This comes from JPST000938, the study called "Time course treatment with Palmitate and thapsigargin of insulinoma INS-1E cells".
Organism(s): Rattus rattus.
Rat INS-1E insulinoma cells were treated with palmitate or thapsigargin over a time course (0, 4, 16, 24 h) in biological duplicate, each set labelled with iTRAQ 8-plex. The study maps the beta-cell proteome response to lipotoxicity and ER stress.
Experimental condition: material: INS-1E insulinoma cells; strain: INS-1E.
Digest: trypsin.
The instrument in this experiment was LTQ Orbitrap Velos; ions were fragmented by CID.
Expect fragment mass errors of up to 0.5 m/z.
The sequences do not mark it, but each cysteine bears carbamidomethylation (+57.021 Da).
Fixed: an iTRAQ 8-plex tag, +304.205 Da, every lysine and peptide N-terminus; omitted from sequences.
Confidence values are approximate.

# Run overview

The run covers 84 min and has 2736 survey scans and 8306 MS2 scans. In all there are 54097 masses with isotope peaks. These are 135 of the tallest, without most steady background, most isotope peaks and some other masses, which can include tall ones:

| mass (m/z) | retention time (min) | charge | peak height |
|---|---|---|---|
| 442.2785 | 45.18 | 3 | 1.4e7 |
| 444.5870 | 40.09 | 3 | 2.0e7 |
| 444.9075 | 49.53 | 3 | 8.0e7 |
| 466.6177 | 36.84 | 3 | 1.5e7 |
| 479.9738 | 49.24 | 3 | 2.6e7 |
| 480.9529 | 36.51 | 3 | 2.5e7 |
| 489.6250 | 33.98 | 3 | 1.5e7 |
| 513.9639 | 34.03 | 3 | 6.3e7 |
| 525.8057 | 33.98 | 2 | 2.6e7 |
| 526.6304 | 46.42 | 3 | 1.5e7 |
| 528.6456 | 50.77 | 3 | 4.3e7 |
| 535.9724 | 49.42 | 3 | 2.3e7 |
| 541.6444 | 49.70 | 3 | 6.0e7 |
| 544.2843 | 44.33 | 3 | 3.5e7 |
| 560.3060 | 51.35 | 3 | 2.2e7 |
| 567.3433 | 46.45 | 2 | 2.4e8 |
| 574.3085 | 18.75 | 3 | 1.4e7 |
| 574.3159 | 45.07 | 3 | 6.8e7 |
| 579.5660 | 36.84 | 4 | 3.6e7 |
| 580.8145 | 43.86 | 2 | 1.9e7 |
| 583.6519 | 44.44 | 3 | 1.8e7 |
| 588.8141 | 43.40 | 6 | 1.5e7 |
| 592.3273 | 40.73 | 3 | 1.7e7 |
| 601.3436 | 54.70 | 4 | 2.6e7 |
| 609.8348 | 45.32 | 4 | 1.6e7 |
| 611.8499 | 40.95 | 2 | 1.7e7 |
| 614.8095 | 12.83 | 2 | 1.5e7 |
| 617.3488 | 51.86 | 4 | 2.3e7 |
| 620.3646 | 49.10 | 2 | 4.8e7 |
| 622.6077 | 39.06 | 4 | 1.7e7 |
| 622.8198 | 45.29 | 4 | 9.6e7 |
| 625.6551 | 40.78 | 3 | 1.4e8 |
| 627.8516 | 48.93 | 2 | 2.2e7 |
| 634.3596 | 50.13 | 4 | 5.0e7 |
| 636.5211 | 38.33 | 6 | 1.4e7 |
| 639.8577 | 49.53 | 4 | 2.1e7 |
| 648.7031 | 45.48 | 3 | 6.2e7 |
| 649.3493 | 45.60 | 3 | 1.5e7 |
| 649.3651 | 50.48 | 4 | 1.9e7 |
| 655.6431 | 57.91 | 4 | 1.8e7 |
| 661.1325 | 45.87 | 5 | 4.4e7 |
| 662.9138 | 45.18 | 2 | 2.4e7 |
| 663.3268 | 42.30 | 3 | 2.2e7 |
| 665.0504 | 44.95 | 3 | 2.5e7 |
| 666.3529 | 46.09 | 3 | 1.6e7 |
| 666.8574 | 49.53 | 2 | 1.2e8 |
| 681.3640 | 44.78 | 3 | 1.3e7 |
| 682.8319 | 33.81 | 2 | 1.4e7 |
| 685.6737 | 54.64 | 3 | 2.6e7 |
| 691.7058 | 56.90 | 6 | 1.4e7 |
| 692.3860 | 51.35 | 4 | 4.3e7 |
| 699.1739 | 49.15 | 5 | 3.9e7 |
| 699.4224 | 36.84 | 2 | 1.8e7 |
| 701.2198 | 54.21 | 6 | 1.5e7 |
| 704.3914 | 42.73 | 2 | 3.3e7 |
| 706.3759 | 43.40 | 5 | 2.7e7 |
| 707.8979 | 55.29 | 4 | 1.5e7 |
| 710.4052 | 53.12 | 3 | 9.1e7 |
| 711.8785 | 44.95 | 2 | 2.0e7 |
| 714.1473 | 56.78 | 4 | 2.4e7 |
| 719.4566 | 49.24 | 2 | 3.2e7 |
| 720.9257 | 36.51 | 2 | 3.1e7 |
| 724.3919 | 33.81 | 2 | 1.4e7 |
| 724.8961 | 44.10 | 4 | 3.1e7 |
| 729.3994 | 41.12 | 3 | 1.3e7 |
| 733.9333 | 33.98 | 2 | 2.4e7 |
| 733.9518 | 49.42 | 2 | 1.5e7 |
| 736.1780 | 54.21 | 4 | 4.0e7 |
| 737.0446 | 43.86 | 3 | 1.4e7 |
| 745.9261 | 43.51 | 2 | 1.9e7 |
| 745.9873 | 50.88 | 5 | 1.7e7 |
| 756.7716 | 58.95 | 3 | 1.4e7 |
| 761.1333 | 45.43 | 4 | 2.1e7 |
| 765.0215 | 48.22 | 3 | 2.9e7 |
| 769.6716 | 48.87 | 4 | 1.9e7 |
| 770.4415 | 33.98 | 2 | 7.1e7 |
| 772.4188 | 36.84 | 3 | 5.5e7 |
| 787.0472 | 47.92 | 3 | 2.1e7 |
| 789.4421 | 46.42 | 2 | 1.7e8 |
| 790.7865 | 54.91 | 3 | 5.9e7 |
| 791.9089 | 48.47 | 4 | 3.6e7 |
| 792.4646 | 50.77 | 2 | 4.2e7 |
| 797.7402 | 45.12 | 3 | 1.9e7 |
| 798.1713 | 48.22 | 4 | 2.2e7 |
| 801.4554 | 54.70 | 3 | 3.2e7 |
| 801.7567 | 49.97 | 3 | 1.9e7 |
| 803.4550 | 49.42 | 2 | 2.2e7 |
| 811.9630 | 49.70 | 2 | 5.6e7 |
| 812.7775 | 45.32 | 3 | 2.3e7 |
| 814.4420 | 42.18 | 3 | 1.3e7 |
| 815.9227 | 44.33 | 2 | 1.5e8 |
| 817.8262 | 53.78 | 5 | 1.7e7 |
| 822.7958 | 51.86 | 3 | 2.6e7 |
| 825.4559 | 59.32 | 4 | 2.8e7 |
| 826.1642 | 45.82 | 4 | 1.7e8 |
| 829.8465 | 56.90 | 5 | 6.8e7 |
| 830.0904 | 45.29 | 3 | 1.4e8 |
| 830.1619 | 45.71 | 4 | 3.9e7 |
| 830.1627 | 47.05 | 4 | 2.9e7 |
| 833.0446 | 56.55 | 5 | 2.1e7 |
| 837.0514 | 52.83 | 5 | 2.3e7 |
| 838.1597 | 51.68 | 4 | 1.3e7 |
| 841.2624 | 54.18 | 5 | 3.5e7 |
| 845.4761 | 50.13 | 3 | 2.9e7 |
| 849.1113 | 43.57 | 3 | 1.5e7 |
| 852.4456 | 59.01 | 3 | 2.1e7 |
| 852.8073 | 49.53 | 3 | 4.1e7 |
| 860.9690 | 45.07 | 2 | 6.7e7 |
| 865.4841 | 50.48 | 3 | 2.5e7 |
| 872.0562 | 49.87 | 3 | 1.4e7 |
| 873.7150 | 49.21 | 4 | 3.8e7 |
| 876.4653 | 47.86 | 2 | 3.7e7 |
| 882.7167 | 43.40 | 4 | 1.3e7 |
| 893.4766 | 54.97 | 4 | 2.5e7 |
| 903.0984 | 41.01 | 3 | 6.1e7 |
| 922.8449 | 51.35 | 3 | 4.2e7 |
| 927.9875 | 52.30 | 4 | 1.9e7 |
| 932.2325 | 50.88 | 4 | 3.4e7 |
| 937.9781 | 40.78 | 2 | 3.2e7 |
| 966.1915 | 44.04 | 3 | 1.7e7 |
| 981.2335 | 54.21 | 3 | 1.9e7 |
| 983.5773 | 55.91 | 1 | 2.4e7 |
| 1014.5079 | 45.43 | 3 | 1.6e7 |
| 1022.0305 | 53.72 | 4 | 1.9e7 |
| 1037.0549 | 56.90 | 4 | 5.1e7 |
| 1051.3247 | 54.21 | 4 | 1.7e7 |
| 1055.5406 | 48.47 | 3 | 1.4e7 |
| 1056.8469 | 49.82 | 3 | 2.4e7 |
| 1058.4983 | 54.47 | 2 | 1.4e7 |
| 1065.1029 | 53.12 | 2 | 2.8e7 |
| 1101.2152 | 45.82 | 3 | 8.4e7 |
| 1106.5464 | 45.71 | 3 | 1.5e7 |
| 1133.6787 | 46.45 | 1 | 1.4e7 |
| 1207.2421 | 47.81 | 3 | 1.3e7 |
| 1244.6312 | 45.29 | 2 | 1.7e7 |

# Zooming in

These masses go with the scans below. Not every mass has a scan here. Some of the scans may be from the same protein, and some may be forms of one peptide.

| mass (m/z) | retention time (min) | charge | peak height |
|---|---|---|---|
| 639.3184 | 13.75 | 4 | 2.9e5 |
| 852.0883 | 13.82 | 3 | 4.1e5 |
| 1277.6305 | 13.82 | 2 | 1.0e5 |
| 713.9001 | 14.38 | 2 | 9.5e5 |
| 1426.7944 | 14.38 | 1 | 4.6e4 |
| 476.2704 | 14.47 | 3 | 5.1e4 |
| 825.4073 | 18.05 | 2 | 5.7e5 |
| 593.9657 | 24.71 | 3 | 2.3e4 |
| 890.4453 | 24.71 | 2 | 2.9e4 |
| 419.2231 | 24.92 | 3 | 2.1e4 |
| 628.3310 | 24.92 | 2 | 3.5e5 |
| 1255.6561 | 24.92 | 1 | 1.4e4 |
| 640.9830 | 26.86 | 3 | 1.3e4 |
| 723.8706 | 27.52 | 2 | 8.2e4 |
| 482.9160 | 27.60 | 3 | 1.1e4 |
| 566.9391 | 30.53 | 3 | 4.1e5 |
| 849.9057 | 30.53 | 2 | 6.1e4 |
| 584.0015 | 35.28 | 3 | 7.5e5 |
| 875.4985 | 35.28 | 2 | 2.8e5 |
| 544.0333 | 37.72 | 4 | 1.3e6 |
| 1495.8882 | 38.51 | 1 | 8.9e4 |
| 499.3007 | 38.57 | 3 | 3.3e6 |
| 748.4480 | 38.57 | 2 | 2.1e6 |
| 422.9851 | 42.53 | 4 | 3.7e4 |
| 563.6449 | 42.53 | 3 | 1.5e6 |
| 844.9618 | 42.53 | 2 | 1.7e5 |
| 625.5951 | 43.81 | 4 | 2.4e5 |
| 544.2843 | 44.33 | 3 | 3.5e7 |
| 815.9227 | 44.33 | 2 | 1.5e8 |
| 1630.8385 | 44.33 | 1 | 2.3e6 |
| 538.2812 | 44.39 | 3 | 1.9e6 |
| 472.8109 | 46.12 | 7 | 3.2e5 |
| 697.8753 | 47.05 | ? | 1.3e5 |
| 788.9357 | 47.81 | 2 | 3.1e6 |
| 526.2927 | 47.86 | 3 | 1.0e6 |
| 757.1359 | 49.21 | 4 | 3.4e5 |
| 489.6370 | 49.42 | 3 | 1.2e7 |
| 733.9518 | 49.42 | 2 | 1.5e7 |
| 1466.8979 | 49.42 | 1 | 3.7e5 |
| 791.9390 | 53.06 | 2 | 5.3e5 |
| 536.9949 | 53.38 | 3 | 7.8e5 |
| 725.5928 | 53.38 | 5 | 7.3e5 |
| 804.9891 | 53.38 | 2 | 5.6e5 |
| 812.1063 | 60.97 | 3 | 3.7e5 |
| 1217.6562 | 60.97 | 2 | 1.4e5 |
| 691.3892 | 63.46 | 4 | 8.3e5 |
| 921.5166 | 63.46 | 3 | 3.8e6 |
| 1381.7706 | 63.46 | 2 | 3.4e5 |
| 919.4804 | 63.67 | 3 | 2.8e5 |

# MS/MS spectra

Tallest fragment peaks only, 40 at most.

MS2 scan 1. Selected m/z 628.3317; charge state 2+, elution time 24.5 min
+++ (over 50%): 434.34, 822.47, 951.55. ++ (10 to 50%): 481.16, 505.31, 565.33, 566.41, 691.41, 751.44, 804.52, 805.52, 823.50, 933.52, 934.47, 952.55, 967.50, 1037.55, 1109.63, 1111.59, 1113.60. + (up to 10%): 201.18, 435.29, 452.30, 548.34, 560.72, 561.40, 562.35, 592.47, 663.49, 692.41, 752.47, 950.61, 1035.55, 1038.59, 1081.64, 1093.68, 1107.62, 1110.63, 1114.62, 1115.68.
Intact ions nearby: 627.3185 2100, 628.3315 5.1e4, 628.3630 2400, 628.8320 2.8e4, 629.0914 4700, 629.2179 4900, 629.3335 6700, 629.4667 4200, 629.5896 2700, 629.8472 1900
First choice: EAGELYNR (confidence 99%)
From: Protein RRP5 homolog (Pdcd11, D3ZNI3, Rattus norvegicus)
What each peak is:
434.34 → b_1
452.30 → y_3
505.31 → b_2
548.34 → y_4-NH3
562.35 → b_3
565.33 → y_4
566.41 → y_4 M+1
663.49 → a_4
691.41 → b_4
692.41 → b_4 M+1
751.44 → y_6
752.47 → y_6 M+1
804.52 → b_5
805.52 → b_5 M+1
822.47 → y_7
823.50 → y_7 M+1
950.61 → b_6-NH3
967.50 → b_6
1081.64 → b_7

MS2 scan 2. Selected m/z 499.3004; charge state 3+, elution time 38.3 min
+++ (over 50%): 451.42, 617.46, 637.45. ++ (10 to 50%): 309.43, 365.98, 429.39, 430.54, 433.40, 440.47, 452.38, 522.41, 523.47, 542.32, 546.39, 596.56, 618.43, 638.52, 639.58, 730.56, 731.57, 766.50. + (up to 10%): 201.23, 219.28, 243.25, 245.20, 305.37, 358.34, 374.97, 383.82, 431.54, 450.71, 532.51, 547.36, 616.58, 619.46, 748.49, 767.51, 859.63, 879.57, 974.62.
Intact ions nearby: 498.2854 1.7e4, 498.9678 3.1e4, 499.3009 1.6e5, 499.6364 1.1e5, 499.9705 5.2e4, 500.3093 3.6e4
First choice: QLALEDAK (confidence 99%)
From: La ribonucleoprotein 1, translational regulator (Larp1, A0A8I6GJC3, Rattus norvegicus)
What each peak is:
309.43 → b_3^2
365.98 → b_4^2
374.97 → y_4-H2O^2
383.82 → y_4^2
430.54 → b_5^2
433.40 → b_1 or y_1-H2O
440.47 → y_5^2
451.42 → y_1
452.38 → y_1 M+1
522.41 → y_2
532.51 → y_7^2
546.39 → b_2
547.36 → b_2 M+1
617.46 → b_3
618.43 → b_3 M+1
637.45 → y_3
638.52 → y_3 M+1
730.56 → b_4
731.57 → b_4 M+1
748.49 → y_4-H2O
766.50 → y_4
767.51 → y_4 M+1
859.63 → b_5
879.57 → y_5
974.62 → b_6

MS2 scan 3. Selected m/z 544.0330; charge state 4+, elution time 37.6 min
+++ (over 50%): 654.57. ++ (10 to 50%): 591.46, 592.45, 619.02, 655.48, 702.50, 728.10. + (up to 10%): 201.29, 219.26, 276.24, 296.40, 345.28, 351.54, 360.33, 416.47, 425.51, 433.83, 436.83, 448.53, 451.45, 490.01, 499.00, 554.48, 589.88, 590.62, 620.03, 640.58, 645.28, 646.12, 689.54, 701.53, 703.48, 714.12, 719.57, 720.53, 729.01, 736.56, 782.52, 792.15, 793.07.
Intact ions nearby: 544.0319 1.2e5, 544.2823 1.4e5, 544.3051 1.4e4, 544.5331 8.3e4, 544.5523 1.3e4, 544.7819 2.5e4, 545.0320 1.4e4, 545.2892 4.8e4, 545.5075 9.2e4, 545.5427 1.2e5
First choice: RLDECEEAFQGT[Dehydrated]K (confidence 85%) / another sequence or form (confidence 15%)
From: Proteasome activator complex subunit 3 (Psme3, F7EVD4, Rattus norvegicus)
What each peak is:
296.40 → y_3^2
345.28 → b_3^2
360.33 → y_4^2
451.45 → y_1
490.01 → b_5^2
554.48 → b_6^2
591.46 → y_3
592.45 → y_3 M+1
619.02 → b_7^2
654.57 → b_8^2
689.54 → b_3
701.53 → y_4-H2O
702.50 → y_4-NH3
703.48 → y_4-NH3 M+1
719.57 → y_4
720.53 → y_4 M+1
728.10 → b_9^2
792.15 → b_10^2

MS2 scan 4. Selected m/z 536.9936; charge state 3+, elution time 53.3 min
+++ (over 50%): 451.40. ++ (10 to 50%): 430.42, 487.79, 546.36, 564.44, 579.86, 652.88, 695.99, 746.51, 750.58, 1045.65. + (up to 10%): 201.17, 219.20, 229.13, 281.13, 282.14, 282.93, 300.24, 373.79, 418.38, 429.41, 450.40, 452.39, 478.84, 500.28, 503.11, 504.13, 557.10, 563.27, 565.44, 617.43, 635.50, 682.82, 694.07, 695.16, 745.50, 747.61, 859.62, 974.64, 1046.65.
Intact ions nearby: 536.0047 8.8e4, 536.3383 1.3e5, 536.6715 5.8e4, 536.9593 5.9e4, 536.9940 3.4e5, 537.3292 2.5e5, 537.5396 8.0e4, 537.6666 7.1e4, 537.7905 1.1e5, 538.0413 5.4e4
First choice: LQAEIDALK (confidence 90%)
From: Keratin, type II cytoskeletal 8 (Krt8, Q10758, Rattus norvegicus) (or a close relative)
What each peak is:
373.79 → b_4^2
418.38 → b_1
430.42 → b_5^2
451.40 → y_1
452.39 → y_1 M+1
478.84 → b_6-H2O^2
487.79 → b_6^2
546.36 → b_2
564.44 → y_2
565.44 → y_2 M+1
579.86 → b_8^2
617.43 → b_3
635.50 → y_3
746.51 → b_4
747.61 → b_4 M+1
750.58 → y_4
859.62 → b_5
974.64 → b_6
1045.65 → b_7

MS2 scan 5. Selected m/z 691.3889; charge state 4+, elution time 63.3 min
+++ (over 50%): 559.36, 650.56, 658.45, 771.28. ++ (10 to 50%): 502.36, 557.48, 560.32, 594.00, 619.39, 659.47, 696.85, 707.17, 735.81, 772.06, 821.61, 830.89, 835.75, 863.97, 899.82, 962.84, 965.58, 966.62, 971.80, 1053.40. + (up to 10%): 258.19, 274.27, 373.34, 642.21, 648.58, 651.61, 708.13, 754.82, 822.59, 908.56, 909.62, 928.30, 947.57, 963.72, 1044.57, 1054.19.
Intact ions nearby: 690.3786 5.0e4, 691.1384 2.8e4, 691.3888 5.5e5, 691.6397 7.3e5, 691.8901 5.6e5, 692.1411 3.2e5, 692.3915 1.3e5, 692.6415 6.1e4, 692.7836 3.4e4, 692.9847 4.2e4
First choice: LLREELQLLQEQGSYVGEVVR (confidence 99%)
From: 26S proteasome regulatory subunit 8 (Psmc5, P62198, Rattus norvegicus)
What each peak is:
274.27 → y_2
373.34 → y_3
502.36 → y_4
559.36 → y_5
560.32 → y_5 M+1
594.00 → b_7^2
650.56 → b_8^2
658.45 → y_6
659.47 → y_6 M+1
707.17 → b_9^2
771.28 → b_10^2
821.61 → y_7
822.59 → y_7 M+1
835.75 → b_11^2
899.82 → b_12^2
908.56 → y_8
928.30 → b_13^2
947.57 → y_9-H2O
962.84 → b_14-H2O^2
965.58 → y_9
966.62 → y_9 M+1
971.80 → b_14^2
1053.40 → b_15^2

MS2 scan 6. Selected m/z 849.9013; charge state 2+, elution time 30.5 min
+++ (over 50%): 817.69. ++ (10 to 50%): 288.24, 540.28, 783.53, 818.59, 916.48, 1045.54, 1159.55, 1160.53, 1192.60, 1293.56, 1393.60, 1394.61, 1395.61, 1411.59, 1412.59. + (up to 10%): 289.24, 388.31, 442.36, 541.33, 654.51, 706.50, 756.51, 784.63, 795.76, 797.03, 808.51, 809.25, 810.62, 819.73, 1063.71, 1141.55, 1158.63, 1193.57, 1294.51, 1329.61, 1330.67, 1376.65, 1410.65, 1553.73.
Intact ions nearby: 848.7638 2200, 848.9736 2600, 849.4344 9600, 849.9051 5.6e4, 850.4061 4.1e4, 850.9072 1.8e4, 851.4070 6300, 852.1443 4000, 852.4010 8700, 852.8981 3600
First choice: TTFECTDHDLR (confidence 99%)
From: Transcription termination factor 2, mitochondrial (Mterf2, Q5XIE2, Rattus norvegicus)
What each peak is:
288.24 → y_2
540.28 → y_4
541.33 → y_4 M+1
654.51 → b_3
706.50 → b_9^2
756.51 → y_6
783.53 → b_4
784.63 → b_4 M+1
916.48 → y_7
1045.54 → y_8
1141.55 → b_7-H2O
1159.55 → b_7
1160.53 → b_7 M+1
1192.60 → y_9
1193.57 → y_9 M+1
1293.56 → y_10
1294.51 → y_10 M+1
1393.60 → b_9-H2O
1411.59 → b_9
1412.59 → b_9 M+1

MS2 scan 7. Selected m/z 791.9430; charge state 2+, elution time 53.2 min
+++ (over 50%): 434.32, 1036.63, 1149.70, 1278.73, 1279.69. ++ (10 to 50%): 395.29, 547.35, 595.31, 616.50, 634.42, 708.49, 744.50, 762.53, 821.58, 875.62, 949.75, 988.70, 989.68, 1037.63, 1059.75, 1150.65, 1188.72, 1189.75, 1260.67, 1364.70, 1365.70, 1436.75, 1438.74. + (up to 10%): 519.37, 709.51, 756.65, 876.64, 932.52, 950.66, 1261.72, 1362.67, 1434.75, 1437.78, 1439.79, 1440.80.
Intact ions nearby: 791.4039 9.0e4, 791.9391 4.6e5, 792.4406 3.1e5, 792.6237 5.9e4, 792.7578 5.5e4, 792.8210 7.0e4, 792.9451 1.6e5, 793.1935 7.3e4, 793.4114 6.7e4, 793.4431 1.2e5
First choice: EISQLIAEGYR (confidence 99%)
From: DNA repair protein SWI5 homolog (Swi5, Q63ZV7, Rattus norvegicus)
What each peak is:
395.29 → y_3
434.32 → b_1
547.35 → b_2
595.31 → y_5
616.50 → b_3-H2O
634.42 → b_3
708.49 → y_6
709.51 → y_6 M+1
744.50 → b_4-H2O
762.53 → b_4
821.58 → y_7
875.62 → b_5
876.64 → b_5 M+1
932.52 → y_8-NH3
949.75 → y_8
950.66 → y_8 M+1
988.70 → b_6
989.68 → b_6 M+1
1036.63 → y_9
1037.63 → y_9 M+1
1059.75 → b_7
1149.70 → y_10
1150.65 → y_10 M+1
1188.72 → b_8
1189.75 → b_8 M+1

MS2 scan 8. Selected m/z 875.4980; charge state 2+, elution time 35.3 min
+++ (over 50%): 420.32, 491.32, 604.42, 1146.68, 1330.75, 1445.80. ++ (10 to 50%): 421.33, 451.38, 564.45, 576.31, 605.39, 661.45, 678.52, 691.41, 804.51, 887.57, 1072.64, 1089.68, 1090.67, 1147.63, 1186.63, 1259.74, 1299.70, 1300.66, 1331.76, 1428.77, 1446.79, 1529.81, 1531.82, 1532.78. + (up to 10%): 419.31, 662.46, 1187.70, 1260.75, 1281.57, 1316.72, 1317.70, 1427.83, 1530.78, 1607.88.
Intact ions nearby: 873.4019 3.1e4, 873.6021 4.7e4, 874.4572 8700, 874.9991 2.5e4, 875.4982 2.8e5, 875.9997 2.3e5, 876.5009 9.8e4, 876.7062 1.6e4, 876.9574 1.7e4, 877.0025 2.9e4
First choice: DALGPEGQNIK (confidence 99%)
From: Pyruvate kinase PKLR (Pklr, P12928, Rattus norvegicus)
What each peak is:
420.32 → b_1
421.33 → b_1 M+1
451.38 → y_1
491.32 → b_2
564.45 → y_2
576.31 → a_3
604.42 → b_3
605.39 → b_3 M+1
661.45 → b_4
662.46 → b_4 M+1
678.52 → y_3
887.57 → b_6
1072.64 → b_8
1089.68 → y_7
1090.67 → y_7 M+1
1146.68 → y_8
1147.63 → y_8 M+1
1186.63 → b_9
1187.70 → b_9 M+1
1259.74 → y_9
1260.75 → y_9 M+1
1281.57 → b_10-H2O
1299.70 → b_10
1300.66 → b_10 M+1
1330.75 → y_10
1331.76 → y_10 M+1

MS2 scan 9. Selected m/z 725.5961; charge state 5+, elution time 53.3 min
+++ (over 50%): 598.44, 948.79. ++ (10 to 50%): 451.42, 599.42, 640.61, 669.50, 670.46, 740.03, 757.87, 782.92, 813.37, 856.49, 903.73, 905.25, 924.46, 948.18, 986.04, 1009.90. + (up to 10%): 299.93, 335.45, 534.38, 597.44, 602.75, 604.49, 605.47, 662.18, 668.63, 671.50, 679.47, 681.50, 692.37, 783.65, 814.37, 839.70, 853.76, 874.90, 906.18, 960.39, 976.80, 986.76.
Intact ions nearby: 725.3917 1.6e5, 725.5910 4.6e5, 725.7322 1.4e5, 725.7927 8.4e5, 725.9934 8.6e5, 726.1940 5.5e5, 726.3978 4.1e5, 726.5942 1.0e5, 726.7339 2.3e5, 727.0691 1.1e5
First choice: LDVEKELELQISMRQEM[Dioxidation]ELAM[Oxidation]K (confidence 45%) / LDVEKELELQISM[Dioxidation]RQEMELAM[Oxidation]K (confidence 30%) / another sequence or form (confidence 25%)
Same sequence; the site is what is uncertain.
From: RUN and FYVE domain containing 3 (Rufy3, A0A8I6ARF6, Rattus norvegicus), if the peptide is right
What each peak is (top candidate):
299.93 → y_2^2
335.45 → y_3^2
451.42 → y_1
597.44 → b_5^2
598.44 → y_2
599.42 → y_2 M+1
604.49 → a_3
662.18 → b_6^2
669.50 → y_3
670.46 → y_3 M+1
839.70 → b_9^2
853.76 → y_11^2
903.73 → b_10^2
905.25 → b_17^3
948.18 → b_18^3
960.39 → b_11^2
986.04 → b_19^3
1009.90 → b_20^3

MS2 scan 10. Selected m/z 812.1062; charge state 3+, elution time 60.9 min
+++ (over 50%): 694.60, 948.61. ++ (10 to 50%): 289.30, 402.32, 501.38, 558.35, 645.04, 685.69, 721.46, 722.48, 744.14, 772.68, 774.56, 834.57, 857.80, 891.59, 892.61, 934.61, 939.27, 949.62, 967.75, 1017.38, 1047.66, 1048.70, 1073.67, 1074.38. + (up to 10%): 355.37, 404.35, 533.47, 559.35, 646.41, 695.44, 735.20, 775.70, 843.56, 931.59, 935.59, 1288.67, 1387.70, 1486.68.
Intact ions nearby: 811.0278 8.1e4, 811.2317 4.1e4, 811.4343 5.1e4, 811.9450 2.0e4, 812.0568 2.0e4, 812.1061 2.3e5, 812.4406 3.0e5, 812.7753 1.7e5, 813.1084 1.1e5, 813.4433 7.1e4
First choice: VEIQCPEQVVGGIYGVLNR (confidence 99%)
From: Elongation factor 2 (Eef2, P05197, Rattus norvegicus)
What each peak is:
289.30 → y_2
402.32 → y_3
404.35 → b_1
501.38 → y_4
533.47 → b_2
558.35 → y_5
559.35 → y_5 M+1
645.04 → b_8^2
646.41 → b_3
685.69 → b_9-H2O^2
694.60 → b_9^2
721.46 → y_6
722.48 → y_6 M+1
735.20 → b_10-H2O^2
744.14 → b_10^2
772.68 → b_11^2
774.56 → b_4
775.70 → b_4 M+1
834.57 → y_7
857.80 → b_13^2
891.59 → y_8
892.61 → y_8 M+1
931.59 → y_9-NH3
934.61 → b_5
935.59 → b_5 M+1
939.27 → b_14^2
948.61 → y_9
949.62 → y_9 M+1
967.75 → b_15^2
1017.38 → b_16^2
1047.66 → y_10
1048.70 → y_10 M+1
1073.67 → b_17^2
1288.67 → b_8
1387.70 → b_9
1486.68 → b_10

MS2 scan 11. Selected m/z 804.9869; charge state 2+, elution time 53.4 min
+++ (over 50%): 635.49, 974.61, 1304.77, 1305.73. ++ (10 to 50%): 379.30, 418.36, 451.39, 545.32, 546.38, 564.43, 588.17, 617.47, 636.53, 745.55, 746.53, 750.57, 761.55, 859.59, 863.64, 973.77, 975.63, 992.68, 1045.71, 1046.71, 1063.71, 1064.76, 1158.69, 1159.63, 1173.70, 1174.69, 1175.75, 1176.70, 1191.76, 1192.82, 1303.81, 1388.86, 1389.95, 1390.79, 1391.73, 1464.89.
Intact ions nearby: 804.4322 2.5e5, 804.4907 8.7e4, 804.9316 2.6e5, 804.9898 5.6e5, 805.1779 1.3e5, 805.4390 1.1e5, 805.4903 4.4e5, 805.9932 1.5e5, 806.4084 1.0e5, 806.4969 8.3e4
Same neutral mass as scan 4, at another charge and at about the same time. Recurring here: scan 4's b_4, b_5, b_6, b_7, y_1, y_2, y_3 and y_4.
First choice: LQAEIDALK (confidence 90%)
From: Keratin, type II cytoskeletal 8 (Krt8, Q10758, Rattus norvegicus) (or a close relative)
What each peak is:
418.36 → b_1
451.39 → y_1
546.38 → b_2
564.43 → y_2
617.47 → b_3
635.49 → y_3
636.53 → y_3 M+1
746.53 → b_4
750.57 → y_4
859.59 → b_5
863.64 → y_5
974.61 → b_6
992.68 → y_6
1045.71 → b_7
1063.71 → y_7
1064.76 → y_7 M+1
1158.69 → b_8
1159.63 → b_8 M+1
1173.70 → y_8-H2O
1174.69 → y_8-NH3
1175.75 → y_8-NH3 M+1
1191.76 → y_8
1192.82 → y_8 M+1

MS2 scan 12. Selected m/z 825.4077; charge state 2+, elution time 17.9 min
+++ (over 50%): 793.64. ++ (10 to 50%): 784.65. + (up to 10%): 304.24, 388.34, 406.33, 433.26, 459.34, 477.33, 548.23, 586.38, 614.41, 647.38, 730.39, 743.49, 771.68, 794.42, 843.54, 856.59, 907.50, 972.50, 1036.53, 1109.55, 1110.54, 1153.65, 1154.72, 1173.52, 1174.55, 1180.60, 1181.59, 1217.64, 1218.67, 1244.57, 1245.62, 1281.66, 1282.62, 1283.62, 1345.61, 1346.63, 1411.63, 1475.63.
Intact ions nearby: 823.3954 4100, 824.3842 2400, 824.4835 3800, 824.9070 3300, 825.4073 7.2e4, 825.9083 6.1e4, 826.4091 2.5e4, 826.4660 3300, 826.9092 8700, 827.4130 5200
First choice: TAHEIM[Oxidation]VDEER (confidence 99%)
From: Large ribosomal subunit protein uL1m (Mrpl1, D3ZFE9, Rattus norvegicus)
What each peak is:
304.24 → y_2
406.33 → b_1
433.26 → y_3
459.34 → b_2-H2O
477.33 → b_2
548.23 → y_4
586.38 → a_3
614.41 → b_3
647.38 → y_5
743.49 → b_4
856.59 → b_5
907.50 → y_7
1036.53 → y_8
1173.52 → y_9
1174.55 → y_9 M+1
1217.64 → b_8
1218.67 → b_8 M+1
1244.57 → y_10
1245.62 → y_10 M+1

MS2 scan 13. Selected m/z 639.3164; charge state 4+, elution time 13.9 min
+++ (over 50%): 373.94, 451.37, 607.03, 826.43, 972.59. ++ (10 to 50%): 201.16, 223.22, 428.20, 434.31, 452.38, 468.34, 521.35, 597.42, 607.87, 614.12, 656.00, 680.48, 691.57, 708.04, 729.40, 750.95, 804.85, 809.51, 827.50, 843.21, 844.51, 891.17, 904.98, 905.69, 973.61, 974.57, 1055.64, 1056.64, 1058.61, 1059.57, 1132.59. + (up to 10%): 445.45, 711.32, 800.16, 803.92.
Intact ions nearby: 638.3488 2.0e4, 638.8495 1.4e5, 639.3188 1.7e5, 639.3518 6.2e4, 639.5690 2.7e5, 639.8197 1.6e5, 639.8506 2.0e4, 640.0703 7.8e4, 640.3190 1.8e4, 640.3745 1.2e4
First choice: ESPRPPAAAEAPAGSDGEDGGRR (confidence 90%)
From: La ribonucleoprotein 1, translational regulator (Larp1, A0A8I6GJC3, Rattus norvegicus)
What each peak is:
223.22 → y_4^2
373.94 → y_7^2
428.20 → y_4-NH3
434.31 → b_1
445.45 → y_4
521.35 → b_2
656.00 → b_10^2
691.57 → b_11^2
708.04 → y_22^3
729.40 → y_7-NH3
803.92 → b_14^2
891.17 → y_19^2
904.98 → b_16^2
1055.64 → b_19^2

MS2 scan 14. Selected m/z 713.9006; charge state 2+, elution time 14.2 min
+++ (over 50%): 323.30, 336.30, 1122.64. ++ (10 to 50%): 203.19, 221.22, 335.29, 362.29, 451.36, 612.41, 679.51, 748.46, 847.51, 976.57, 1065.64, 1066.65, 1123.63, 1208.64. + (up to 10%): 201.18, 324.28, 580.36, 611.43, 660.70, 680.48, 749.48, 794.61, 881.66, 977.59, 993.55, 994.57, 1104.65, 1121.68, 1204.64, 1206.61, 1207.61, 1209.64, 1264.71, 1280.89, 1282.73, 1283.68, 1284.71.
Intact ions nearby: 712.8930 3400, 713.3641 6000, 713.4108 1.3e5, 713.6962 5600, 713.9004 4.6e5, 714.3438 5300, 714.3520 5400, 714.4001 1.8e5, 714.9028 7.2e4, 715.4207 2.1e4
First choice: GPSSDVEK (confidence 99%)
From: Vigilin (Hdlbp, Q9Z1A6, Rattus norvegicus)
What each peak is:
362.29 → b_1
451.36 → y_1
580.36 → y_2
679.51 → y_3
680.48 → y_3 M+1
748.46 → b_5
749.48 → b_5 M+1
794.61 → y_4
847.51 → b_6
881.66 → y_5
976.57 → b_7
977.59 → b_7 M+1
1065.64 → y_7
1066.65 → y_7 M+1

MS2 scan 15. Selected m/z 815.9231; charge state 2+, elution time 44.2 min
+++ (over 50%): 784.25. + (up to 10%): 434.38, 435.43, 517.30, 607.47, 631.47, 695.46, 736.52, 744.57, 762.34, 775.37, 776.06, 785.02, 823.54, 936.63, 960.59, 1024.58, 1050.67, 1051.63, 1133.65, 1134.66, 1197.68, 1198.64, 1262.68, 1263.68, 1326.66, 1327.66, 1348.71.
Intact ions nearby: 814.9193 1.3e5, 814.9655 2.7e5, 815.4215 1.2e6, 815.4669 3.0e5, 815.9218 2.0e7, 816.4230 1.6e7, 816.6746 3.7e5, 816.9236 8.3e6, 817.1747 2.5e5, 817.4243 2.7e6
First choice: EM[Oxidation]NLSETAFIR (confidence 90%)
From: Phenazine biosynthesis-like domain-containing protein (Pbld, Q68G31, Rattus norvegicus)
What each peak is:
434.38 → b_1
607.47 → y_5
695.46 → b_3
823.54 → y_7
1024.58 → b_6
1050.67 → y_9
1051.63 → y_9 M+1
1197.68 → y_10
1198.64 → y_10 M+1
1326.66 → b_9-NH3
1327.66 → b_9-NH3 M+1

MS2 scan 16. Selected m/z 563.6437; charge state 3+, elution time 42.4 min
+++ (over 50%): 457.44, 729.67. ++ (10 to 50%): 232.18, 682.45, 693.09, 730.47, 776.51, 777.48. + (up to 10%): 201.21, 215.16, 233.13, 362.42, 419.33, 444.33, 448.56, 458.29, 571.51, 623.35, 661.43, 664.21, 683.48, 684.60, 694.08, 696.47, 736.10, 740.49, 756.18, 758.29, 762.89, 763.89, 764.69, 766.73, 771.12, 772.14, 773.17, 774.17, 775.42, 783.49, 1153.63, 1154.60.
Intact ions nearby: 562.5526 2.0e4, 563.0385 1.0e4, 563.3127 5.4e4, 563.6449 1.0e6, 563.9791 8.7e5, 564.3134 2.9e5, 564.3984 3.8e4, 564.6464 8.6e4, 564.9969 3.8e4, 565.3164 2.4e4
First choice: GGELDISLRPDGR (confidence 99%)
From: Phenazine biosynthesis-like domain-containing protein (Pbld, Q68G31, Rattus norvegicus)
What each peak is:
215.16 → y_2-NH3
232.18 → y_2
362.42 → b_1
419.33 → b_2
444.33 → y_4
457.44 → y_8^2
571.51 → y_10^2
623.35 → b_9^2
661.43 → b_4
696.47 → y_6-NH3
729.67 → b_11^2
776.51 → b_5
777.48 → b_5 M+1
783.49 → y_7-NH3

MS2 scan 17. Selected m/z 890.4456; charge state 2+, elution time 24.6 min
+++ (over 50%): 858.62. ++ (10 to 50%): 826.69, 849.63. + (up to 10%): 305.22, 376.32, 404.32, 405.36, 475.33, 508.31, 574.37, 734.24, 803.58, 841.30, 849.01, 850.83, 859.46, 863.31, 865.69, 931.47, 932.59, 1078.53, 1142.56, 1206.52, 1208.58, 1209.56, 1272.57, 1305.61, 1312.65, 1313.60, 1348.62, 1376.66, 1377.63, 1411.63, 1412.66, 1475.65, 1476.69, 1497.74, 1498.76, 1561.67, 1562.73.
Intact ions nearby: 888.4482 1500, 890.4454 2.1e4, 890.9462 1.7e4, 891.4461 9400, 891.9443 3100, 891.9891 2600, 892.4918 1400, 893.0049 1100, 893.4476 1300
First choice: VAVCDM[Oxidation]M[Oxidation]EGK (confidence 99%)
From: Ubiquitin-conjugating enzyme E2 Z (Ube2z, Q3B7D1, Rattus norvegicus)
What each peak is:
376.32 → a_1
404.32 → b_1
405.36 → b_1 M+1
475.33 → b_2
508.31 → y_2
574.37 → b_3
849.63 → b_5
931.47 → y_5
932.59 → y_5 M+1
1206.52 → y_7
1272.57 → b_8
1305.61 → y_8
1312.65 → b_9-NH3
1313.60 → b_9-NH3 M+1
1376.66 → y_9
1377.63 → y_9 M+1

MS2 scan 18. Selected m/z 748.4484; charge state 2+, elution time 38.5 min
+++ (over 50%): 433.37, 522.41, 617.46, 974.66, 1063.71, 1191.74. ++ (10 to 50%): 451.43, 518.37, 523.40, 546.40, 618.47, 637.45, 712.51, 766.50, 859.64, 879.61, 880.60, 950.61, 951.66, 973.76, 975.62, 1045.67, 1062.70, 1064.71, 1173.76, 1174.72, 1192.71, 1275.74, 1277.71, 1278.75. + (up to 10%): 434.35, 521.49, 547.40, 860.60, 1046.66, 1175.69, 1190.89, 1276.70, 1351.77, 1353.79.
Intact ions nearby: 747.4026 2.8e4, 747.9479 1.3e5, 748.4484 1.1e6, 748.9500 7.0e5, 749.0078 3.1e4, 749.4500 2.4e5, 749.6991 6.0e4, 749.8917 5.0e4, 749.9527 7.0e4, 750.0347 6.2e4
The same neutral mass as scan 2, at another charge and at about the same time. The peaks in common include that scan's b_3, b_5, b_6, y_1, y_2, y_3, y_4 and y_5.
First choice: QLALEDAK (confidence 99%)
From: La ribonucleoprotein 1, translational regulator (Larp1, A0A8I6GJC3, Rattus norvegicus)
What each peak is:
433.37 → b_1
451.43 → y_1
518.37 → a_2
522.41 → y_2
523.40 → y_2 M+1
546.40 → b_2
547.40 → b_2 M+1
617.46 → b_3
618.47 → b_3 M+1
637.45 → y_3
712.51 → b_4-H2O
766.50 → y_4
859.64 → b_5
860.60 → b_5 M+1
879.61 → y_5
880.60 → y_5 M+1
950.61 → y_6
951.66 → y_6 M+1
974.66 → b_6
975.62 → b_6 M+1
1045.67 → b_7
1063.71 → y_7
1064.71 → y_7 M+1

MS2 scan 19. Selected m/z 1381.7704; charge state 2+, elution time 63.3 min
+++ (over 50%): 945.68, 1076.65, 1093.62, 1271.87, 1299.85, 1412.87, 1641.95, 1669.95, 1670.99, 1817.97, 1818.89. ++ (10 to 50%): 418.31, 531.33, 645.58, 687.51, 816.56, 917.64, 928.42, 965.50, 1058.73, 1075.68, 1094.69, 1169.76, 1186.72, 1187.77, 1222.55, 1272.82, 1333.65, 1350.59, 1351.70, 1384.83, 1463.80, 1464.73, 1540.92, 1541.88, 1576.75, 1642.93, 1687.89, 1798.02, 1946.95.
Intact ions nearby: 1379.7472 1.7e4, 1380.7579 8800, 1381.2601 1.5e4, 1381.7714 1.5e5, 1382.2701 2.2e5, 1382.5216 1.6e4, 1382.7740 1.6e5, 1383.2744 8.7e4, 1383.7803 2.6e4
First choice: LLREELQLLQEQGSYVGEVVR (confidence 99%)
From: 26S proteasome regulatory subunit 8 (Psmc5, P62198, Rattus norvegicus)
What each peak is:
418.31 → b_1
531.33 → b_2
687.51 → b_3
816.56 → b_4
945.68 → b_5
965.50 → y_9
1058.73 → b_6
1093.62 → y_10
1094.69 → y_10 M+1
1169.76 → b_7-NH3
1186.72 → b_7
1187.77 → b_7 M+1
1222.55 → y_11
1299.85 → b_8
1350.59 → y_12
1351.70 → y_12 M+1
1412.87 → b_9
1463.80 → y_13
1464.73 → y_13 M+1
1540.92 → b_10
1541.88 → b_10 M+1
1576.75 → y_14
1669.95 → b_11
1670.99 → b_11 M+1
1798.02 → b_12
1817.97 → y_16
1818.89 → y_16 M+1
1946.95 → y_17

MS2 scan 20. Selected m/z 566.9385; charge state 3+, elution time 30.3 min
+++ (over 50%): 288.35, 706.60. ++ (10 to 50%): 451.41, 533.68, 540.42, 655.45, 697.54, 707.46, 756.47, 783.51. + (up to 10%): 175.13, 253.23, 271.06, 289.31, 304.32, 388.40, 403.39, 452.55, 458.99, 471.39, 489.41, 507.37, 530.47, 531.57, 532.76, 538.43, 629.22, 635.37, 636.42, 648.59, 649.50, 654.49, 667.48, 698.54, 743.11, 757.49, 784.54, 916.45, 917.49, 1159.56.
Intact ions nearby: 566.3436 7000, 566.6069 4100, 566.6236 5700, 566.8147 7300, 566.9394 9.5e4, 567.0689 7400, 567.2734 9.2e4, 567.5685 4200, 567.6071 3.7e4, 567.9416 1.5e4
Same neutral mass as scan 6, in a different charge state and at about the same time. The peaks in common include scan 6's b_3, b_4, b_7, b_9^2, y_2, y_4, y_6 and y_7.
First choice: TTFECTDHDLR (confidence 99%)
From: Transcription termination factor 2, mitochondrial (Mterf2, Q5XIE2, Rattus norvegicus)
What each peak is:
175.13 → y_1
288.35 → y_2
403.39 → y_3
458.99 → y_7^2
489.41 → b_2-H2O
507.37 → b_2
540.42 → y_4
636.42 → b_3-H2O
654.49 → b_3
655.45 → y_5
697.54 → b_9-H2O^2
706.60 → b_9^2
756.47 → y_6
757.49 → y_6 M+1
783.51 → b_4
784.54 → b_4 M+1
916.45 → y_7
917.49 → y_7 M+1
1159.56 → b_7

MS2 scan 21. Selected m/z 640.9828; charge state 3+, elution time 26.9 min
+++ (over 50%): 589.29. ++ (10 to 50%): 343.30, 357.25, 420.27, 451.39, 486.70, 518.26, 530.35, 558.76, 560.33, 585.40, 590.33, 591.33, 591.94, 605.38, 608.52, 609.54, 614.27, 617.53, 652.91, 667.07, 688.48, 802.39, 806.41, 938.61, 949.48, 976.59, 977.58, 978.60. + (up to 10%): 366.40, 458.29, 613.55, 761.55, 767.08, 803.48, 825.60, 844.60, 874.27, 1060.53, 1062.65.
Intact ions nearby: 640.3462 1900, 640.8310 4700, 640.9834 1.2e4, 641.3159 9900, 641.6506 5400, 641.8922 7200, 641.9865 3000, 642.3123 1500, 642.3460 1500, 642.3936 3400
First choice: DH[Oxidation]ASIQM[Oxidation]NVAEVDR (confidence 70%) / another sequence or form (confidence 30%)
From: Small ribosomal subunit protein eS21 (Rps21, P05765, Rattus norvegicus), if the peptide is right
What each peak is:
366.40 → b_4^2
420.27 → b_1
486.70 → b_6^2
518.26 → y_4
560.33 → b_7^2
589.29 → y_5
590.33 → y_5 M+1
617.53 → b_8^2
667.07 → b_9^2
688.48 → y_6
767.08 → b_11^2
802.39 → y_7
803.48 → y_7 M+1
949.48 → y_8

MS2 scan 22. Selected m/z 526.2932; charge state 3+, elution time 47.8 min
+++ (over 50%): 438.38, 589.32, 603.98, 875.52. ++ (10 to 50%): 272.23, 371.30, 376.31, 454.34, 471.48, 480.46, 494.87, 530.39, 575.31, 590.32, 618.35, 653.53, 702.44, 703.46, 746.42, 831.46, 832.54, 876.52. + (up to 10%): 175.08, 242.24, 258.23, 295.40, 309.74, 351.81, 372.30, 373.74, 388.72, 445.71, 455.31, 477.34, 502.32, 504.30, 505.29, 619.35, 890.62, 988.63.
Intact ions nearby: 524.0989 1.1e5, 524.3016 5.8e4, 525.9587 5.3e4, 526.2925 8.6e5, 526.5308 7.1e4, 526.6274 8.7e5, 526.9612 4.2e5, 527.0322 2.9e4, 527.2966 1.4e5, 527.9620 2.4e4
First choice: AEIQELAM[Oxidation]VPR (confidence 99%)
From: DNA-directed RNA polymerase subunit (Polr2a, D4A5A6, Rattus norvegicus)
What each peak is:
175.08 → y_1
272.23 → y_2
295.40 → y_5^2
309.74 → b_3^2
351.81 → y_6^2
371.30 → y_3
372.30 → y_3 M+1
373.74 → b_4^2
376.31 → b_1
438.38 → b_5^2
471.48 → y_8-H2O^2
477.34 → a_2
480.46 → y_8^2
494.87 → b_6^2
530.39 → b_7^2
589.32 → y_5
590.32 → y_5 M+1
603.98 → b_8^2
618.35 → b_3
619.35 → b_3 M+1
653.53 → b_9^2
702.44 → y_6
703.46 → y_6 M+1
746.42 → b_4
831.46 → y_7
832.54 → y_7 M+1
875.52 → b_5
876.52 → b_5 M+1
988.63 → b_6

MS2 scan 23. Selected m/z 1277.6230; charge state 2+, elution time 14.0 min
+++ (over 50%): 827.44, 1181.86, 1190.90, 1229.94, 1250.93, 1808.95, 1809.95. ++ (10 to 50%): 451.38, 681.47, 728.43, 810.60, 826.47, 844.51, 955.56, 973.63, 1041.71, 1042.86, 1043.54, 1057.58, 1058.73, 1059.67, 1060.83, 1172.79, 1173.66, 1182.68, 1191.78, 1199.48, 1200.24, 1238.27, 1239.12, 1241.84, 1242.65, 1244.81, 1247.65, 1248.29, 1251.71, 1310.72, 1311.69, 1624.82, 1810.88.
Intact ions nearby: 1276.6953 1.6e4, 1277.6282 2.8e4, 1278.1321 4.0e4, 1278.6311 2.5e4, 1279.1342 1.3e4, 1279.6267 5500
First choice: ESPRPPAAAEAPAGSDGEDGGRR (confidence 90%)
From: La ribonucleoprotein 1, translational regulator (Larp1, A0A8I6GJC3, Rattus norvegicus)
What each peak is:
844.51 → y_8-NH3
1181.86 → b_9
1182.68 → b_9 M+1
1190.90 → b_22^2
1244.81 → y_13
1310.72 → b_10
1808.95 → b_16
1809.95 → b_16 M+1

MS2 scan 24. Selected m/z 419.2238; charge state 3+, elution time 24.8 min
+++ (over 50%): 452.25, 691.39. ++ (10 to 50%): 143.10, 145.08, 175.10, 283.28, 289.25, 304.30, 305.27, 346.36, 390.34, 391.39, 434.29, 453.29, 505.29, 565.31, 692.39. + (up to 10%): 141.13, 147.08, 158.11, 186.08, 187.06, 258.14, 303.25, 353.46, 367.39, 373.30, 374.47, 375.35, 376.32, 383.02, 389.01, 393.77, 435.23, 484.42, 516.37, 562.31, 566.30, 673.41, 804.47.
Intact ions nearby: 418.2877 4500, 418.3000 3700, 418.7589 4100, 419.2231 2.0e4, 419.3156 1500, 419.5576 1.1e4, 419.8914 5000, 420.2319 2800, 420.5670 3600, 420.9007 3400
The same neutral mass as scan 1, at another charge and at about the same time. Shared peaks include scan 1's b_1, b_2, b_3, b_4, b_5, y_3 and y_4.
First choice: EAGELYNR (confidence 99%)
From: Protein RRP5 homolog (Pdcd11, D3ZNI3, Rattus norvegicus)
What each peak is:
145.08 → y_2^2
158.11 → y_1-NH3
175.10 → y_1
283.28 → y_4^2
289.25 → y_2
346.36 → b_4^2
367.39 → y_6-H2O^2
376.32 → y_6^2
393.77 → b_5-H2O^2
434.29 → b_1
452.25 → y_3
453.29 → y_3 M+1
484.42 → b_6^2
505.29 → b_2
562.31 → b_3
565.31 → y_4
566.30 → y_4 M+1
673.41 → b_4-H2O
691.39 → b_4
692.39 → b_4 M+1
804.47 → b_5

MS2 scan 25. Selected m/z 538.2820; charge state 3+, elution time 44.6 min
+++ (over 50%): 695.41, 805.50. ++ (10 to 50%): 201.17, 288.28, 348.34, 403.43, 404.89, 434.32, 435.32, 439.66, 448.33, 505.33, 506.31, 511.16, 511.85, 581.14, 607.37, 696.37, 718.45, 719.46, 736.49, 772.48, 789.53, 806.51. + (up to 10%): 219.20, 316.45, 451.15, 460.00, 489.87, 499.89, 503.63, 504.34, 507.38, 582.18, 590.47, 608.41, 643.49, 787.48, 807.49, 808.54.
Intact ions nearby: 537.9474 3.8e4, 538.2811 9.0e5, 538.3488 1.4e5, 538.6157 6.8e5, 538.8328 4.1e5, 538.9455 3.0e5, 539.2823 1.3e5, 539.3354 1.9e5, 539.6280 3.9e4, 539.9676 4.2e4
First choice: EM[Oxidation]NLS[Dehydrated]ETAFIR (confidence 50%) / EM[Oxidation]NLSE[Dehydrated]TAFIR (confidence 40%)
Same sequence; the site is what is uncertain.
From: Phenazine biosynthesis-like domain-containing protein (Pbld, Q68G31, Rattus norvegicus)
What each peak is (top candidate):
288.28 → y_2
348.34 → b_3^2
403.43 → y_7^2
404.89 → b_4^2
434.32 → b_1
435.32 → y_3
439.66 → b_5^2
460.00 → y_8^2
607.37 → y_5
608.41 → y_5 M+1
695.41 → b_3
696.37 → b_3 M+1
718.45 → y_6-H2O
719.46 → y_6-H2O M+1
736.49 → y_6
787.48 → y_7-H2O
805.50 → y_7
806.51 → y_7 M+1
808.54 → b_4

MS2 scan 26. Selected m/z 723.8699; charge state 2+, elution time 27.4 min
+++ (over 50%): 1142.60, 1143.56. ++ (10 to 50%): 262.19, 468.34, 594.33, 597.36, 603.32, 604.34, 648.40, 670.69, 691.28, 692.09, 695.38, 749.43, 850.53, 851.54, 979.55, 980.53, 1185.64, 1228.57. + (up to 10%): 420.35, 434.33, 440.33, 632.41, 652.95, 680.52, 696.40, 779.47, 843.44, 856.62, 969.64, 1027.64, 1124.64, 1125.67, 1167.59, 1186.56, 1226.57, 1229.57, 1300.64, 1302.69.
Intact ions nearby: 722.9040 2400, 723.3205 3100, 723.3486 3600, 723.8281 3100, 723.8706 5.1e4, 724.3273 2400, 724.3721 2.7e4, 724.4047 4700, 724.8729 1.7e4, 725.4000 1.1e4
First choice: YETTGLSESR (confidence 99%)
From: Syntaxin-binding protein 2 (Stxbp2, Q62753, Rattus norvegicus)
What each peak is:
262.19 → y_2
440.33 → a_1
468.34 → b_1
597.36 → b_2
648.40 → y_6
680.52 → b_3-H2O
749.43 → y_7
850.53 → y_8
851.54 → y_8 M+1
856.62 → b_5
969.64 → b_6
979.55 → y_9
980.53 → y_9 M+1
1167.59 → b_8-H2O
1185.64 → b_8
1186.56 → b_8 M+1

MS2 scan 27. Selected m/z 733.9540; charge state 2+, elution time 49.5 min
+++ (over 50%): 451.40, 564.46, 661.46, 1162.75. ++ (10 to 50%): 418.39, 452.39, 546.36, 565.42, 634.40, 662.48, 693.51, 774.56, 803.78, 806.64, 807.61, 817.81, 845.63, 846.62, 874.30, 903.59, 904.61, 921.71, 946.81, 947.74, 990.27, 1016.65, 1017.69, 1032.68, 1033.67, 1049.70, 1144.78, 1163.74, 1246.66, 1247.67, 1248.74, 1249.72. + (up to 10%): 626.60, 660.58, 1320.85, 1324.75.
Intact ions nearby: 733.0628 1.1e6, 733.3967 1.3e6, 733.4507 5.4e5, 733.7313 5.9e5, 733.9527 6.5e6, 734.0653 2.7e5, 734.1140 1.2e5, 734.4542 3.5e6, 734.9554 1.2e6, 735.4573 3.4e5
First choice: LQDLELK (confidence 98%)
From: Vigilin (Hdlbp, Q9Z1A6, Rattus norvegicus) (or a close relative)
What each peak is:
418.39 → b_1
451.40 → y_1
452.39 → y_1 M+1
546.36 → b_2
564.46 → y_2
565.42 → y_2 M+1
661.46 → b_3
662.48 → b_3 M+1
693.51 → y_3
774.56 → b_4
806.64 → y_4
807.61 → y_4 M+1
903.59 → b_5
921.71 → y_5
1016.65 → b_6
1017.69 → b_6 M+1
1032.68 → y_6-NH3
1033.67 → y_6-NH3 M+1
1049.70 → y_6

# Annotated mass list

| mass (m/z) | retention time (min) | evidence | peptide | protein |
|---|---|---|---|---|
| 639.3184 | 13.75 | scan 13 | ESPRPPAAAEAPAGSDGEDGGRR | Larp1 |
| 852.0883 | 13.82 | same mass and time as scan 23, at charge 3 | ESPRPPAAAEAPAGSDGEDGGRR | Larp1 |
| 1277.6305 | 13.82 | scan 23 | ESPRPPAAAEAPAGSDGEDGGRR | Larp1 |
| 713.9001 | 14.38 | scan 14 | GPSSDVEK | Hdlbp |
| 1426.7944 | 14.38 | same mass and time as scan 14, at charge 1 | GPSSDVEK | Hdlbp |
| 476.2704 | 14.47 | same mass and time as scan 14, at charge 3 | GPSSDVEK | Hdlbp |
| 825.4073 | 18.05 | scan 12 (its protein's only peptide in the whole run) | TAHEIM[Oxidation]VDEER | Mrpl1 (rests on one peptide) |
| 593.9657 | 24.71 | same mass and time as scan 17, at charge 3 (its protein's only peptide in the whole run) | VAVCDM[Oxidation]M[Oxidation]EGK | Ube2z (rests on one peptide) |
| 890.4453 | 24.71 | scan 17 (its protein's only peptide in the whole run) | VAVCDM[Oxidation]M[Oxidation]EGK | Ube2z (rests on one peptide) |
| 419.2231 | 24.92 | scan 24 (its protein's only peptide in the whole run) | EAGELYNR | Pdcd11 (rests on one peptide) |
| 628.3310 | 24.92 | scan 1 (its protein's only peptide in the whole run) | EAGELYNR | Pdcd11 (rests on one peptide) |
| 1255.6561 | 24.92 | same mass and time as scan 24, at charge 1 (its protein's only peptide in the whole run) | EAGELYNR | Pdcd11 (rests on one peptide) |
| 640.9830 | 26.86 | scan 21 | DH[Oxidation]ASIQM[Oxidation]NVAEVDR (uncertain) | Rps21, if the peptide is right |
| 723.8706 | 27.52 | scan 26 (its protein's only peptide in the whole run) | YETTGLSESR | Stxbp2 (rests on one peptide) |
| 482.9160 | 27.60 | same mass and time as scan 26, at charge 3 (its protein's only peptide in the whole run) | YETTGLSESR | Stxbp2 (rests on one peptide) |
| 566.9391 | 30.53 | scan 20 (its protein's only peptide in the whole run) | TTFECTDHDLR | Mterf2 (rests on one peptide) |
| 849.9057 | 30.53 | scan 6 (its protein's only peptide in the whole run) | TTFECTDHDLR | Mterf2 (rests on one peptide) |
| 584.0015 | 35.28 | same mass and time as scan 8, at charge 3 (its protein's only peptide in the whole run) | DALGPEGQNIK | Pklr (rests on one peptide) |
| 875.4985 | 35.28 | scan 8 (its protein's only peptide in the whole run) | DALGPEGQNIK | Pklr (rests on one peptide) |
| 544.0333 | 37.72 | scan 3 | RLDECEEAFQGT[Dehydrated]K | Psme3 |
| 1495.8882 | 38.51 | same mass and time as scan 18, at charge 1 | QLALEDAK | Larp1 |
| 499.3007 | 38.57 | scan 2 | QLALEDAK | Larp1 |
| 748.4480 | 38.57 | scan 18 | QLALEDAK | Larp1 |
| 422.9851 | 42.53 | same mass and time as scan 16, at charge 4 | GGELDISLRPDGR | Pbld |
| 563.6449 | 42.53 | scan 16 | GGELDISLRPDGR | Pbld |
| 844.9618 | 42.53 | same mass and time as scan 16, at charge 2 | GGELDISLRPDGR | Pbld |
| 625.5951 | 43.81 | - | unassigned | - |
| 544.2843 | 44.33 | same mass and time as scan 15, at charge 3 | EM[Oxidation]NLSETAFIR | Pbld |
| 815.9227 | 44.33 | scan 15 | EM[Oxidation]NLSETAFIR | Pbld |
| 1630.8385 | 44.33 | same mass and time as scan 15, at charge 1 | EM[Oxidation]NLSETAFIR | Pbld |
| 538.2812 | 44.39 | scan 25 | EM[Oxidation]NLS[Dehydrated]ETAFIR (site uncertain) | Pbld |
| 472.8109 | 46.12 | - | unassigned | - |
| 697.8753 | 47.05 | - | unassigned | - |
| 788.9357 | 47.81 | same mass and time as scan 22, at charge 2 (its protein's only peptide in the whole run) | AEIQELAM[Oxidation]VPR | Polr2a (rests on one peptide) |
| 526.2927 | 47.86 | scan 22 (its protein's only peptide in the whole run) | AEIQELAM[Oxidation]VPR | Polr2a (rests on one peptide) |
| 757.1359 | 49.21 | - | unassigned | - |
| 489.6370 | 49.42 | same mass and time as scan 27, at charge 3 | LQDLELK | Hdlbp (or a close relative) |
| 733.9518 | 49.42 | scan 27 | LQDLELK | Hdlbp (or a close relative) |
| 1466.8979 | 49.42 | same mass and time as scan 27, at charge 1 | LQDLELK | Hdlbp (or a close relative) |
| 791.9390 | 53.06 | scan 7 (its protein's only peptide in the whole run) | EISQLIAEGYR | Swi5 (rests on one peptide) |
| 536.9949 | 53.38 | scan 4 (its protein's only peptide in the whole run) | LQAEIDALK | Krt8 (or a close relative) (rests on one peptide) |
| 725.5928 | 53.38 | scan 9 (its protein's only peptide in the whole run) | LDVEKELELQISMRQEM[Dioxidation]ELAM[Oxidation]K (only a guess) | Rufy3, if the peptide is right (rests on one peptide) |
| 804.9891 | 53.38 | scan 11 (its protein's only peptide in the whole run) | LQAEIDALK | Krt8 (or a close relative) (rests on one peptide) |
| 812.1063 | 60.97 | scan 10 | VEIQCPEQVVGGIYGVLNR | Eef2 |
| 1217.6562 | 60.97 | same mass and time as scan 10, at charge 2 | VEIQCPEQVVGGIYGVLNR | Eef2 |
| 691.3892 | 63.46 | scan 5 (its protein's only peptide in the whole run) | LLREELQLLQEQGSYVGEVVR | Psmc5 (rests on one peptide) |
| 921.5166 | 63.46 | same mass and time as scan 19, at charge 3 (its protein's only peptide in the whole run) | LLREELQLLQEQGSYVGEVVR | Psmc5 (rests on one peptide) |
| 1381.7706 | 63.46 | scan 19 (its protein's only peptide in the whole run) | LLREELQLLQEQGSYVGEVVR | Psmc5 (rests on one peptide) |
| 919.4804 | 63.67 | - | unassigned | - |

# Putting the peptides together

- Scans 2, 13, 18 and 23: 2 peptides of La ribonucleoprotein 1, translational regulator (Larp1, A0A8I6GJC3, Rattus norvegicus). These scans cover residues 198-220 and 1046-1053 of its 1204 residues.
- Scans 14 and 27: 2 peptides of Vigilin (Hdlbp, Q9Z1A6, Rattus norvegicus). These scans cover residues 173-179 and 704-711 of its 1268 residues. 1 of the peptides could also come from a close relative.
- Scans 15, 16 and 25: 2 peptides of Phenazine biosynthesis-like domain-containing protein (Pbld, Q68G31, Rattus norvegicus). These scans cover residues 41-51 and 259-271 of its 288 residues.